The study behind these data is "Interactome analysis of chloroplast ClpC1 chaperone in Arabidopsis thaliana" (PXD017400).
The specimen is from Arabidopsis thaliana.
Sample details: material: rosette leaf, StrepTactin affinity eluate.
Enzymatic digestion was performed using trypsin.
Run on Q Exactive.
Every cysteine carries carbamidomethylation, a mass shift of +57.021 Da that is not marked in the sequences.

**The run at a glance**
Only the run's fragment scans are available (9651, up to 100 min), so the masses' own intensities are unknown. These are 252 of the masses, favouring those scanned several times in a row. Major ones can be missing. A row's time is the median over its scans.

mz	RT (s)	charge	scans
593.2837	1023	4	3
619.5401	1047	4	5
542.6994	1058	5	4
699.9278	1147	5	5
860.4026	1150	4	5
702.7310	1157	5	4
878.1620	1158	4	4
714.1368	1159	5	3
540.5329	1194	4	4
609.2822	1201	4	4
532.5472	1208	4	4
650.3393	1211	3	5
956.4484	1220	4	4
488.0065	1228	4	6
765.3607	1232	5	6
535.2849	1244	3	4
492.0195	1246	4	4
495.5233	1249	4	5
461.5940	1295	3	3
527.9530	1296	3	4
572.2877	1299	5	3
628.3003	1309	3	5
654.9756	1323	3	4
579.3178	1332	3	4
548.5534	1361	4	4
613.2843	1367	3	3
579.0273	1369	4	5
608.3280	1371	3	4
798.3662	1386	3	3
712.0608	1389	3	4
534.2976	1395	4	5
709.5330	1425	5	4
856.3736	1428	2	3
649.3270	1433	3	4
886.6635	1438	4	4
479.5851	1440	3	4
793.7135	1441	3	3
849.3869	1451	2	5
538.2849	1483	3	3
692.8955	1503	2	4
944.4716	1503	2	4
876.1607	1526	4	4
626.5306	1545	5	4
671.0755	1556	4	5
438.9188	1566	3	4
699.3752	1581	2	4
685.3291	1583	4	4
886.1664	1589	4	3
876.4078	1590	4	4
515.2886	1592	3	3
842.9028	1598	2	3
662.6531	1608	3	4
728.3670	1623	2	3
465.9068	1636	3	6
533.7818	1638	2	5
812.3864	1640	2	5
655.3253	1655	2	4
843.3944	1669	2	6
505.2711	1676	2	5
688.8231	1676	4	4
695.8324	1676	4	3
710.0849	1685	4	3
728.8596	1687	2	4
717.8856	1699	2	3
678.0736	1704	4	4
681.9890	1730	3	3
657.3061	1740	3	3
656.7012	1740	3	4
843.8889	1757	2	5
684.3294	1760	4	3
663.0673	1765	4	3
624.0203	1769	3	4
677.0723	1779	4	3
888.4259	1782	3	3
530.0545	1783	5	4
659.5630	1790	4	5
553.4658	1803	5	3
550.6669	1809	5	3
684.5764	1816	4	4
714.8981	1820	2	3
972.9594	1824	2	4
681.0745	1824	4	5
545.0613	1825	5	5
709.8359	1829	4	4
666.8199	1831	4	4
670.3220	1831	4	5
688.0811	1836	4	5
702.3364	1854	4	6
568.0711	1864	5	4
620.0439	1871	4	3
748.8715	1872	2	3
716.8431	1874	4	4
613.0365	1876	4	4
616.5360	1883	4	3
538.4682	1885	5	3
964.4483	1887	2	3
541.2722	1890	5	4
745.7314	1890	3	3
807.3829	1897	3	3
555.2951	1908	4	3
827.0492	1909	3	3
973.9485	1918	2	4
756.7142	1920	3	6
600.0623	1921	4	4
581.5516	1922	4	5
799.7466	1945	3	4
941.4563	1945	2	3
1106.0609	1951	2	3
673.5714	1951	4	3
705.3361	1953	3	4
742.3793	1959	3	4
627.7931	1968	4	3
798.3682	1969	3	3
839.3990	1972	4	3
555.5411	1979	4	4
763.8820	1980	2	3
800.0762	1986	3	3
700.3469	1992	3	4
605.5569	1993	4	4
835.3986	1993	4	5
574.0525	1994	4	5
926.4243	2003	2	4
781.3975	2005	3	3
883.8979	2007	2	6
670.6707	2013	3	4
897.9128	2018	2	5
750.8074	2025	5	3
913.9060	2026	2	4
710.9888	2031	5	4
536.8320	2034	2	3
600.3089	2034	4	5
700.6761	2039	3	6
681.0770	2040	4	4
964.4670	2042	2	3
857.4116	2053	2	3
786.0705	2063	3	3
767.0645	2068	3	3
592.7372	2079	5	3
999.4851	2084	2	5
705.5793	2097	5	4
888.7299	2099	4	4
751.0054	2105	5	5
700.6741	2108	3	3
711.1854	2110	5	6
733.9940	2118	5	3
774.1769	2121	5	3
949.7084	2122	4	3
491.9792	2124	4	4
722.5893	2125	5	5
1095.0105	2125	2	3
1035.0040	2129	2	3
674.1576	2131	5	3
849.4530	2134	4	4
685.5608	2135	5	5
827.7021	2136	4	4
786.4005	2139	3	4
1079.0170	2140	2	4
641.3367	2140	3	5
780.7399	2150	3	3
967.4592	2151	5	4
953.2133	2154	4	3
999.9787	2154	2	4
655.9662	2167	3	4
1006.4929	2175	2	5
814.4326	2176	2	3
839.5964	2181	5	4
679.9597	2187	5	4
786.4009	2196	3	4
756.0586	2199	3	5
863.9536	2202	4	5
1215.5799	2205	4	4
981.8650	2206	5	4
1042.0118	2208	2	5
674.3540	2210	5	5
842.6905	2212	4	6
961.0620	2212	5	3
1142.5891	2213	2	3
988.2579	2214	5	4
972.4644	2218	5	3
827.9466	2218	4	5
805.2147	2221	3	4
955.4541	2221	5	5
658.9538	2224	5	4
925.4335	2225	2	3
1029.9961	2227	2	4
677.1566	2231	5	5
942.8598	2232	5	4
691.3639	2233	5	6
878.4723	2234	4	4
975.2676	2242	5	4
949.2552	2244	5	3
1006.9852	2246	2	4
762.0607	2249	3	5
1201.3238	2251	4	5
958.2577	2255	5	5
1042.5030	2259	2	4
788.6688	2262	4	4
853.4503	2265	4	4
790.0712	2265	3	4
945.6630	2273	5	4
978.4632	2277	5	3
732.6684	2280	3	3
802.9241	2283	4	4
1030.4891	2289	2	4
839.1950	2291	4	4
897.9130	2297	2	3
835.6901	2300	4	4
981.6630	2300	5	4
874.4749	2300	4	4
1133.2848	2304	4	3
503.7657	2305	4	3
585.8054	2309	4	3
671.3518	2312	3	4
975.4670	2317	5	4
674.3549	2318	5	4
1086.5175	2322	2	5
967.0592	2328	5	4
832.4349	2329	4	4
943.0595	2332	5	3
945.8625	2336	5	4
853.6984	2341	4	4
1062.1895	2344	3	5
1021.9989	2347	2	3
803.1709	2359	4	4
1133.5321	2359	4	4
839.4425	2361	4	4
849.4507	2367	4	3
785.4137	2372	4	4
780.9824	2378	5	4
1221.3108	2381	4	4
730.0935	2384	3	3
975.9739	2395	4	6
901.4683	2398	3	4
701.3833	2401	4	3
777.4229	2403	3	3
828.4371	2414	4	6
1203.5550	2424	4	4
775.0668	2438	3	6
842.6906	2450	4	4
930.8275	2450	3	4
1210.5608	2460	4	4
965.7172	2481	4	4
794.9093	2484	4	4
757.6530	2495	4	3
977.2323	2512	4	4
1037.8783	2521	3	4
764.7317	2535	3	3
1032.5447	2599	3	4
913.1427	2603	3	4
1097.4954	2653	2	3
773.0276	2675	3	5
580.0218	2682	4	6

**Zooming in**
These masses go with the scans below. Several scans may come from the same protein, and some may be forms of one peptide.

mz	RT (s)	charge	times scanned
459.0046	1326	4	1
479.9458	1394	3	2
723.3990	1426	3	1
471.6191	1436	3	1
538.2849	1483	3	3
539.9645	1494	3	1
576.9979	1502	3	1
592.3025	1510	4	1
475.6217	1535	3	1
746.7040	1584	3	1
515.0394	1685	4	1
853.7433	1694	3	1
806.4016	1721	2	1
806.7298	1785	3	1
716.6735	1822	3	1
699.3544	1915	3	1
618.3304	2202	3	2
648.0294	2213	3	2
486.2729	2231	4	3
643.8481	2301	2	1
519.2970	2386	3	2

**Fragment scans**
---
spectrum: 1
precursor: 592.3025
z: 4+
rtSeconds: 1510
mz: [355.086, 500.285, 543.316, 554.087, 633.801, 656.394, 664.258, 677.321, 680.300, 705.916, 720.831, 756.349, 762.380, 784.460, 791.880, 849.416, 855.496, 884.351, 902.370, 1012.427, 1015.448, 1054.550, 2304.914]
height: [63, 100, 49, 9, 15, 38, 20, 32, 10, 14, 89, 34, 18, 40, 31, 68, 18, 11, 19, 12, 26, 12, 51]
Labelled peaks:
- 500.29: y_4
- 762.38: y_6
- 849.42: y_7
- 633.80: y_11(2+)
- 677.32: y_12(2+)
- 720.83: y_13(2+)
- 756.35: y_14(2+)
- 791.88: y_15(2+)
- 543.32: b_5
- 656.39: b_6
- 784.46: b_7
- 855.50: b_8
Potential peptides:
1. KITAELQAASSSDSKSFDPVER, high
Protein: Beta carbonic anhydrase 2, chloroplastic (BCA2, P42737)

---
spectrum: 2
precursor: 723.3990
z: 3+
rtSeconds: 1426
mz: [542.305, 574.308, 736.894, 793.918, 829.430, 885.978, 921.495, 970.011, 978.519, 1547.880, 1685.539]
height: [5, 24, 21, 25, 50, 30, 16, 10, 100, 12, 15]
Labelled peaks:
- 574.31: y_11(2+)
- 736.89: y_14(2+)
- 793.92: y_15(2+)
- 829.43: y_16(2+)
- 885.98: y_17(2+)
- 921.50: y_18(2+)
- 978.52: y_19(2+)
- 970.01: y_19-NH3(2+)
Potential peptides:
1. VINALANPIDGRGKISASESR, high
Protein: ATP synthase subunit alpha, chloroplastic (atpA, P56757)

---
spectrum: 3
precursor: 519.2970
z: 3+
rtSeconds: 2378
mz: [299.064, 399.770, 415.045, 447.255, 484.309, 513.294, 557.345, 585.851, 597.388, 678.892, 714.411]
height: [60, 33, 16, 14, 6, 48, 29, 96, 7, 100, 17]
Labelled peaks:
- 399.77: y_7(2+)
- 557.35: y_10(2+)
- 585.85: y_11(2+)
- 678.89: y_12(2+)
- 714.41: y_13(2+)
- 597.39: y_5-NH3
- 513.29: precursor-H2O(3+)
Potential peptides:
1. QAWGSLDALIGRLR, high
Protein: Protein LIGHT-DEPENDENT SHORT HYPOCOTYLS 10 (LSH10, Q9S7R3) (or a close relative)

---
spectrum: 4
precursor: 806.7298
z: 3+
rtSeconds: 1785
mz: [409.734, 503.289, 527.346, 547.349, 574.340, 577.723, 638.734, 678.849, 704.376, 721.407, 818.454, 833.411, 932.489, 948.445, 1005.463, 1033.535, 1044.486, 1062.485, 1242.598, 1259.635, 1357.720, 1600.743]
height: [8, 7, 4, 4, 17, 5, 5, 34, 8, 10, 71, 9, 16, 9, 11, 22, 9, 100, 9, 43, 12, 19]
Labelled peaks:
- 503.29: y_5
- 574.34: y_6
- 721.41: y_7
- 818.45: y_8
- 409.73: y_8(2+)
- 932.49: y_9
- 1033.54: y_10
- 1259.64: y_12
- 678.85: y_13(2+)
- 704.38: b_6
- 833.41: b_7
- 948.45: b_8
- 1005.46: b_9
- 1062.49: b_10
- 1600.74: b_15
- 1242.60: y_12-NH3
- 1044.49: b_10-H2O
Potential peptides:
1. LRAAYEEN(deam)GGPPETNPFASGAIR, very high
Protein: Protein LIGHT-DEPENDENT SHORT HYPOCOTYLS 10 (LSH10, Q9S7R3)

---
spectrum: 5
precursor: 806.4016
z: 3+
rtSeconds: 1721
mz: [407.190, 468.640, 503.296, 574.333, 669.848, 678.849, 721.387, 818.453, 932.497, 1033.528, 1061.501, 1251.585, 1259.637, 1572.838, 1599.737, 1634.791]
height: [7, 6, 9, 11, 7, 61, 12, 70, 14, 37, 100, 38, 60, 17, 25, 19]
Against scan 4, this peptide measures about 0.98 Da lighter. The peaks in common include that scan's y_5, y_6, y_8, y_9, y_10, y_12 and y_13(2+). Moved by the same mass: scan 4's b_10 to 1061.50, b_15 to 1599.74.
Labelled peaks:
- 503.30: y_5
- 574.33: y_6
- 818.45: y_8
- 932.50: y_9
- 1033.53: y_10
- 1259.64: y_12
- 678.85: y_13(2+)
- 1061.50: b_10
- 1599.74: b_15
- 669.85: y_13-H2O(2+)
Potential peptides:
1. LRAAYEENGGPPETNPFASGAIR, high
Protein: Protein LIGHT-DEPENDENT SHORT HYPOCOTYLS 10 (LSH10, Q9S7R3)

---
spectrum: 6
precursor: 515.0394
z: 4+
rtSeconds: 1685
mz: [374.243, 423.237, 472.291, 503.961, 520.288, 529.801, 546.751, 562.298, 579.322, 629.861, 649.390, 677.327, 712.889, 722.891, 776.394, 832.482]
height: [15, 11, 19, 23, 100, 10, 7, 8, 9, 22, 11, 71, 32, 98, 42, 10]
Labelled peaks:
- 423.24: y_3
- 520.29: y_4
- 832.48: y_7
- 562.30: b_4
- 677.33: b_5
- 776.39: b_6
- 712.89: b_12(2+)
Potential peptides:
1. RYLEDVIAHKQAIPFTR, high
Protein: Large ribosomal subunit protein uL22z (RPL17A, Q93VI3) (or a close relative)

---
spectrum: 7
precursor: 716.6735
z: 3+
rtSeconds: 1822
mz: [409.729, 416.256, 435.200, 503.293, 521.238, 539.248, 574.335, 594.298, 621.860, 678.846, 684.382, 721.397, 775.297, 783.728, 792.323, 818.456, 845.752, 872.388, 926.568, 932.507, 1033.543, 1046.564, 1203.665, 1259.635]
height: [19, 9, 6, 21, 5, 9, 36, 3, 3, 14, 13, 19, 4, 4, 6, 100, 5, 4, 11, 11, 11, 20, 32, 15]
Against scan 5, this peptide measures about 269.18 Da lighter. Recurring here: scan 5's y_5, y_6, y_8, y_9, y_10, y_12 and y_13(2+). Shifted by that mass: that scan's b_10 to 792.32 (b_8 here).
Labelled peaks:
- 416.26: y_4
- 503.29: y_5
- 574.34: y_6
- 721.40: y_7
- 818.46: y_8
- 409.73: y_8(2+)
- 932.51: y_9
- 1033.54: y_10
- 1259.64: y_12
- 678.85: y_13(2+)
- 792.32: b_8
- 775.30: b_8-NH3
- 539.25: int. PPETN
Potential peptides:
1. AAYEENGGPPETNPFASGAIR, high
Protein: Protein LIGHT-DEPENDENT SHORT HYPOCOTYLS 10 (LSH10, Q9S7R3)

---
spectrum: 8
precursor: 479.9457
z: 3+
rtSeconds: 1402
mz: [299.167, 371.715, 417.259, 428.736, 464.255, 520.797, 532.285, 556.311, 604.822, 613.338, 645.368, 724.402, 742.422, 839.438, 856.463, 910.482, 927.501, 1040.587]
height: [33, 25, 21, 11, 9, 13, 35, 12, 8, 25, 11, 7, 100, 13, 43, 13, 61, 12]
Compared with scan 2, this peptide measures about 730.36 Da lighter. Moved by the same mass, divided by the ion's charge: scan 2's y_14(2+) to 371.72 (y_7(2+) here), y_15(2+) to 428.74 (y_8(2+) here), y_16(2+) to 464.26 (y_9(2+) here), y_17(2+) to 520.80 (y_10(2+) here), y_18(2+) to 556.31 (y_11(2+) here).
Labelled peaks:
- 417.26: y_4
- 532.29: y_5
- 645.37: y_6
- 742.42: y_7
- 371.72: y_7(2+)
- 856.46: y_8
- 428.74: y_8(2+)
- 927.50: y_9
- 464.26: y_9(2+)
- 1040.59: y_10
- 520.80: y_10(2+)
- 556.31: y_11(2+)
- 613.34: y_12(2+)
- 839.44: y_8-NH3
- 910.48: y_9-NH3
- 604.82: y_12-NH3(2+)
Potential peptides:
1. VINALANPIDGRGK, very high
Protein: ATP synthase subunit alpha, chloroplastic (atpA, P56757)

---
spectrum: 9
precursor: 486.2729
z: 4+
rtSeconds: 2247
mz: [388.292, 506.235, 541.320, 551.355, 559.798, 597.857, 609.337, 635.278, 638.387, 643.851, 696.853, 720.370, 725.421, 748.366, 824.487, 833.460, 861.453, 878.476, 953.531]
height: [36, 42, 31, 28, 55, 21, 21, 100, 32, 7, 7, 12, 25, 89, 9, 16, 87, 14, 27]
Labelled peaks:
- 388.29: y_3
- 551.36: y_4
- 638.39: y_5
- 725.42: y_6
- 824.49: y_7
- 953.53: y_8
- 541.32: y_9(2+)
- 597.86: y_10(2+)
- 506.24: b_4
- 635.28: b_5
- 748.37: b_6
- 861.45: b_7
- 559.80: b_9(2+)
- 609.34: b_10(2+)
- 643.85: b_11-H2O(2+)
- 720.37: a_6
Potential peptides:
1. ARYDEIIKEVSSYLKK, very high
Protein: Elongation factor 1-alpha 1 (A1, P0DH99)

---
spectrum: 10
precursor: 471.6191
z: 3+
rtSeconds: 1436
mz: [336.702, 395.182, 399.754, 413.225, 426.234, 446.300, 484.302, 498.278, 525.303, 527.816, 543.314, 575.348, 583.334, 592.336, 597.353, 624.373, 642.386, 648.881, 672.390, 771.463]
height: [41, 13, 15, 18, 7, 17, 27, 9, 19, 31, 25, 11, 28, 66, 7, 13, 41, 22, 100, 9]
Labelled peaks:
- 446.30: y_4
- 575.35: y_5
- 672.39: y_6
- 336.70: y_6(2+)
- 771.46: y_7
- 543.31: b_5
- 642.39: b_6
- 648.88: y_12-NH3(2+)
- 426.23: b_4-H2O
- 525.30: b_5-H2O
- 624.37: b_6-H2O
Potential peptides:
1. VESKVVVPESVLK, high
Protein: Large ribosomal subunit protein uL30y (RPL7B, P60040)

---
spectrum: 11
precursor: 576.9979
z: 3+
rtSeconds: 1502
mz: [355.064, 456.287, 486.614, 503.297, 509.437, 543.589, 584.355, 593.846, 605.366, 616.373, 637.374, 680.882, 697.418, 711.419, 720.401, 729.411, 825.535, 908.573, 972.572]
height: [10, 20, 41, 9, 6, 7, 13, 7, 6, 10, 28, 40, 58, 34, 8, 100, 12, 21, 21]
Labelled peaks:
- 456.29: y_4
- 584.36: y_5
- 825.54: y_7
- 972.57: y_8
- 593.85: y_10(2+)
- 637.37: y_11(2+)
- 680.88: y_12(2+)
- 729.41: y_13(2+)
- 486.61: y_13(3+)
- 908.57: y_8-CH4SO
- 697.42: y_13-CH4SO(2+)
- 720.40: y_13-H2O(2+)
Potential peptides:
1. SALPSSTIM(ox)IKQPIAR, very high
Protein: ATP-dependent Clp protease proteolytic subunit-related protein 4, chloroplastic (CLPR4, Q8LB10)

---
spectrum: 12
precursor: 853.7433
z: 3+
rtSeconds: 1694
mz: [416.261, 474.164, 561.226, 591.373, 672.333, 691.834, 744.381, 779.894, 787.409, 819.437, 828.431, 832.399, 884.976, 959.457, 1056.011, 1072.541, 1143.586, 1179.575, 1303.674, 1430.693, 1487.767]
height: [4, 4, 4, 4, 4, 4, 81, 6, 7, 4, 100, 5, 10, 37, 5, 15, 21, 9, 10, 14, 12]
Labelled peaks:
- 1303.67: y_16
- 1487.77: y_18
- 744.38: y_18(2+)
- 779.89: y_19(2+)
- 828.43: y_20(2+)
- 884.98: y_21(2+)
- 561.23: b_5
- 819.44: y_20-H2O(2+)
- 474.16: int. DGWD
Potential peptides:
1. TTDGWDDLPAPSGGGGGGGGSAVSSKLR, low
Protein: PB1 domain-containing protein (AN1_LOCUS7164, A0A654EQW2), if the peptide is right

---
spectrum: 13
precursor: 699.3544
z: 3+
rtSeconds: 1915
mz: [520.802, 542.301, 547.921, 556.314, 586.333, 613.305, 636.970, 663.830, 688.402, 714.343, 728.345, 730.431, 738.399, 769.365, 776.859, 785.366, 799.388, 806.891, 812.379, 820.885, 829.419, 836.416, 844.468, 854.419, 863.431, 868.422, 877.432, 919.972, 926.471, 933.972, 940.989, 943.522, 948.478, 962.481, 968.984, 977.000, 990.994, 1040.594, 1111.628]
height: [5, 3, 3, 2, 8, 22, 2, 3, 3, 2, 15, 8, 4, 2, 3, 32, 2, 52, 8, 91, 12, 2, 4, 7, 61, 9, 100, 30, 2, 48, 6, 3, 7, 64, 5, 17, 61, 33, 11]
Labelled peaks:
- 738.40: b_6
- 613.31: b_10(2+)
- 663.83: b_11(2+)
- 728.35: b_12(2+)
- 785.37: b_13(2+)
- 820.89: b_14(2+)
- 877.43: b_15(2+)
- 933.97: b_16(2+)
- 962.48: b_17(2+)
- 990.99: b_18(2+)
- 854.42: y_9-NH3
- 776.86: b_13-NH3(2+)
- 812.38: b_14-NH3(2+)
- 868.42: b_15-H2O(2+)
Potential peptides:
1. RFSYALSREDTENAILGGP, very high
Protein: At5g52960 (MNB8.2, Q9LVV6)

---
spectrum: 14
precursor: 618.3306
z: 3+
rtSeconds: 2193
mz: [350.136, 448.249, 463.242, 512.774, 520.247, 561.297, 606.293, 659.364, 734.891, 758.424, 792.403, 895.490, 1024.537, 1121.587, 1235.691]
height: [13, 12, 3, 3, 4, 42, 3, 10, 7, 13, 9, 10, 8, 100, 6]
Labelled peaks:
- 659.36: y_5
- 758.42: y_6
- 895.49: y_7
- 448.25: y_7(2+)
- 1024.54: y_8
- 512.77: y_8(2+)
- 1121.59: y_9
- 561.30: y_9(2+)
- 734.89: y_12(2+)
- 792.40: y_13(2+)
- 350.14: int. DYA
Potential peptides:
1. VGIDYALPEHVNALWR, high
Protein: DNA-3-methyladenine glycosylase (MAG, Q39147)

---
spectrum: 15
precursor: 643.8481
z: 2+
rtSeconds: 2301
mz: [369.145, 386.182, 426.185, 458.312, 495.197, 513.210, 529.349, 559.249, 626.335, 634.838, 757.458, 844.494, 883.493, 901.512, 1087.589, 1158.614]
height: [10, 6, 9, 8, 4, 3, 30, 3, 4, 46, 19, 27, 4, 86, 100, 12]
Labelled peaks:
- 458.31: y_4
- 529.35: y_5
- 757.46: y_7
- 844.49: y_8
- 901.51: y_9
- 1087.59: y_10
- 1158.61: y_11
- 386.18: b_3
- 883.49: y_9-H2O
- 426.19: b_4-NH3
- 513.21: b_5-NH3
- 634.84: precursor-H2O(2+)
Potential peptides:
1. QAWGSLDALIGR, very high
Protein: Protein LIGHT-DEPENDENT SHORT HYPOCOTYLS 10 (LSH10, Q9S7R3) (or a close relative)

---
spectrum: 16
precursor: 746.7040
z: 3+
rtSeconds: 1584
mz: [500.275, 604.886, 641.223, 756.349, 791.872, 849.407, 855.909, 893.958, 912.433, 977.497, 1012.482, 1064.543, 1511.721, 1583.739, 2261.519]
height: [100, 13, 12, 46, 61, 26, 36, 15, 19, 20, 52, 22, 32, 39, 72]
Compared with scan 1, the neutral mass is about 128.09 Da lighter. Shared peaks include that scan's y_4, y_7, y_14(2+) and y_15(2+).
Labelled peaks:
- 500.28: y_4
- 849.41: y_7
- 977.50: y_8
- 1064.54: y_9
- 1511.72: y_14
- 756.35: y_14(2+)
- 791.87: y_15(2+)
- 855.91: y_16(2+)
- 912.43: y_17(2+)
- 1012.48: y_19(2+)
Potential peptides:
1. ITAELQAASSSDSKSFDPVER, high
Protein: Beta carbonic anhydrase 2, chloroplastic (BCA2, P42737)

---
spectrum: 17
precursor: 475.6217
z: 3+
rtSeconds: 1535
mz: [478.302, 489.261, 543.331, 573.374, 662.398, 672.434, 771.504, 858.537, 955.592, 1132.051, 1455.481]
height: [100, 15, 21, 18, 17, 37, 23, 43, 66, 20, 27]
Labelled peaks:
- 573.37: y_5
- 672.43: y_6
- 771.50: y_7
- 858.54: y_8
- 955.59: y_9
- 478.30: y_9(2+)
Potential peptides:
1. LLGADPSVVNLKAK, high
Protein: 2-C-methyl-D-erythritol 2,4-cyclodiphosphate synthase, chloroplastic (ISPF, Q9CAK8)

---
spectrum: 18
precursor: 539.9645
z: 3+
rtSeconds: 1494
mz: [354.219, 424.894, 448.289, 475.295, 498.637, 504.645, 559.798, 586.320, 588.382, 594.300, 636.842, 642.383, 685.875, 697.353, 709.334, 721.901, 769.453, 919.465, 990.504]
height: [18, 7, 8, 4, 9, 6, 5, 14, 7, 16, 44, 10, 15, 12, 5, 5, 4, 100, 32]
Labelled peaks:
- 594.30: y_5
- 709.33: y_6
- 919.47: y_8
- 990.50: y_9
- 559.80: y_10(2+)
- 636.84: y_12(2+)
- 424.89: y_12(3+)
Potential peptides:
1. VFVPGKAPIDYQGAR, high
Protein: Protein disulfide-isomerase 2-3 (PDIL2-3, O48773)

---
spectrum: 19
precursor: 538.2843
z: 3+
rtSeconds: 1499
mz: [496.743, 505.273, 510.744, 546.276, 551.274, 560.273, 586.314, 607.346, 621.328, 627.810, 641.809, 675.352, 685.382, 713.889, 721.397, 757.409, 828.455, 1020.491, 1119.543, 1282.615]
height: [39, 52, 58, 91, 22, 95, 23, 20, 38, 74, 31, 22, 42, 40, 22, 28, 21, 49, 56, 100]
Labelled peaks:
- 621.33: y_10(2+)
- 685.38: y_11(2+)
- 713.89: y_12(2+)
- 757.41: y_13(2+)
- 505.27: y_13(3+)
- 1020.49: b_9
- 510.74: b_9(2+)
- 1119.54: b_10
- 560.27: b_10(2+)
- 1282.62: b_11
- 641.81: b_11(2+)
- 551.27: b_10-H2O(2+)
Potential peptides:
1. (ac)-GSGKERDTFVYLAK, very high
Protein: phosphoenolpyruvate carboxylase (AT9943_LOCUS9249, A0A7G2EJX0)

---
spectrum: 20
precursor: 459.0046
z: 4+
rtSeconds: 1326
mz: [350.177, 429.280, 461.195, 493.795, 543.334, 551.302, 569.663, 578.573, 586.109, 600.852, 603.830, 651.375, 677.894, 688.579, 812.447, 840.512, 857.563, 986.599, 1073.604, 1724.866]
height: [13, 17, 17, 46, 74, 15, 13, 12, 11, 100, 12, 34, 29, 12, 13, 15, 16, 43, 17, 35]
Labelled peaks:
- 857.56: y_7
- 429.28: y_7(2+)
- 986.60: y_8
- 493.80: y_8(2+)
- 543.33: y_9(2+)
- 600.85: y_10(2+)
- 651.38: y_11(2+)
- 677.89: y_12-H2O(2+)
Potential peptides:
1. FQGQATDVEIARKEIK, high
Protein: ATP-dependent Clp protease proteolytic subunit-related protein 4, chloroplastic (CLPR4, Q8LB10)

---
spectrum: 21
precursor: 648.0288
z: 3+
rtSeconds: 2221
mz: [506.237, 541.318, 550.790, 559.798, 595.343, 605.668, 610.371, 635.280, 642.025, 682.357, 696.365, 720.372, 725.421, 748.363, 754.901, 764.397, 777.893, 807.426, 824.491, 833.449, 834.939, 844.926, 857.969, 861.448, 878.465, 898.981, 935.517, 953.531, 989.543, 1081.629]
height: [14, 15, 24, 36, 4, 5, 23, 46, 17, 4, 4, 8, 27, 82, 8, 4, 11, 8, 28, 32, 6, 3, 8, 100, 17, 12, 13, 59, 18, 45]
Same neutral mass as scan 9, in a different charge state and at about the same time. Shared peaks include scan 9's b_5, b_6, b_7, b_9(2+), y_6, y_7, y_8 and y_9(2+).
Labelled peaks:
- 725.42: y_6
- 824.49: y_7
- 953.53: y_8
- 1081.63: y_9
- 541.32: y_9(2+)
- 857.97: y_14(2+)
- 506.24: b_4
- 635.28: b_5
- 748.36: b_6
- 861.45: b_7
- 989.54: b_8
- 559.80: b_9(2+)
- 696.37: b_12(2+)
- 777.89: b_13(2+)
- 935.52: y_8-H2O
- 550.79: b_9-H2O(2+)
- 720.37: a_6
- 833.45: a_7
- 642.03: precursor-H2O(3+)
Potential peptides:
1. ARYDEIIKEVSSYLKK, very high
Protein: Elongation factor 1-alpha 1 (A1, P0DH99)

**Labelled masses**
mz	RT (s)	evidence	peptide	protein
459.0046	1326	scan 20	FQGQATDVEIARKEIK	CLPR4
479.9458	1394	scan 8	VINALANPIDGRGK	atpA
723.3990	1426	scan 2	VINALANPIDGRGKISASESR	atpA
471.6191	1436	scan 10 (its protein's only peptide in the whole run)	VESKVVVPESVLK	RPL7B (rests on one peptide)
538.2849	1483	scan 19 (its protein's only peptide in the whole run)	(ac)-GSGKERDTFVYLAK	phosphoenolpyruvate carboxylase (A0A7G2EJX0) (rests on one peptide)
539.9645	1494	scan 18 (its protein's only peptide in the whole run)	VFVPGKAPIDYQGAR	PDIL2-3 (rests on one peptide)
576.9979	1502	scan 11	SALPSSTIM(ox)IKQPIAR	CLPR4
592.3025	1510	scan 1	KITAELQAASSSDSKSFDPVER	BCA2
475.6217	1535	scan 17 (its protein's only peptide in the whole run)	LLGADPSVVNLKAK	ISPF (rests on one peptide)
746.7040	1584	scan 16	ITAELQAASSSDSKSFDPVER	BCA2
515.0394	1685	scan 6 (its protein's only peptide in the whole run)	RYLEDVIAHKQAIPFTR	RPL17A (or a close relative) (rests on one peptide)
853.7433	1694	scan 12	TTDGWDDLPAPSGGGGGGGGSAVSSKLR (uncertain)	PB1 domain-containing protein (A0A654EQW2), if the peptide is right
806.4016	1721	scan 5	LRAAYEENGGPPETNPFASGAIR	LSH10
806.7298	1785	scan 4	LRAAYEEN(deam)GGPPETNPFASGAIR	LSH10
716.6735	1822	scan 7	AAYEENGGPPETNPFASGAIR	LSH10
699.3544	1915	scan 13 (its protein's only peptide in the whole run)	RFSYALSREDTENAILGGP	MNB8.2 (rests on one peptide)
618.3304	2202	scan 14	VGIDYALPEHVNALWR	MAG
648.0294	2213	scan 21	ARYDEIIKEVSSYLKK	A1
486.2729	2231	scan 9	ARYDEIIKEVSSYLKK	A1
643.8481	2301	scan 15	QAWGSLDALIGR	LSH10 (or a close relative)
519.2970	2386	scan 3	QAWGSLDALIGRLR	LSH10 (or a close relative)

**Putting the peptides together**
- Scans 1 and 16: 2 peptides of Beta carbonic anhydrase 2, chloroplastic (BCA2, P42737). These scans cover residues 105-126 of its 331 residues.
- Scans 2 and 8: 2 peptides of ATP synthase subunit alpha, chloroplastic (atpA, P56757). These scans cover residues 108-128 of its 507 residues.
- Scans 3, 4, 5, 7 and 15: 4 peptides of Protein LIGHT-DEPENDENT SHORT HYPOCOTYLS 10 (LSH10, Q9S7R3). These scans cover residues 96-130 of its 177 residues. 2 of the peptides could also come from a close relative.
- Scans 11 and 20: 2 peptides of ATP-dependent Clp protease proteolytic subunit-related protein 4, chloroplastic (CLPR4, Q8LB10). These scans cover residues 207-238 of its 305 residues.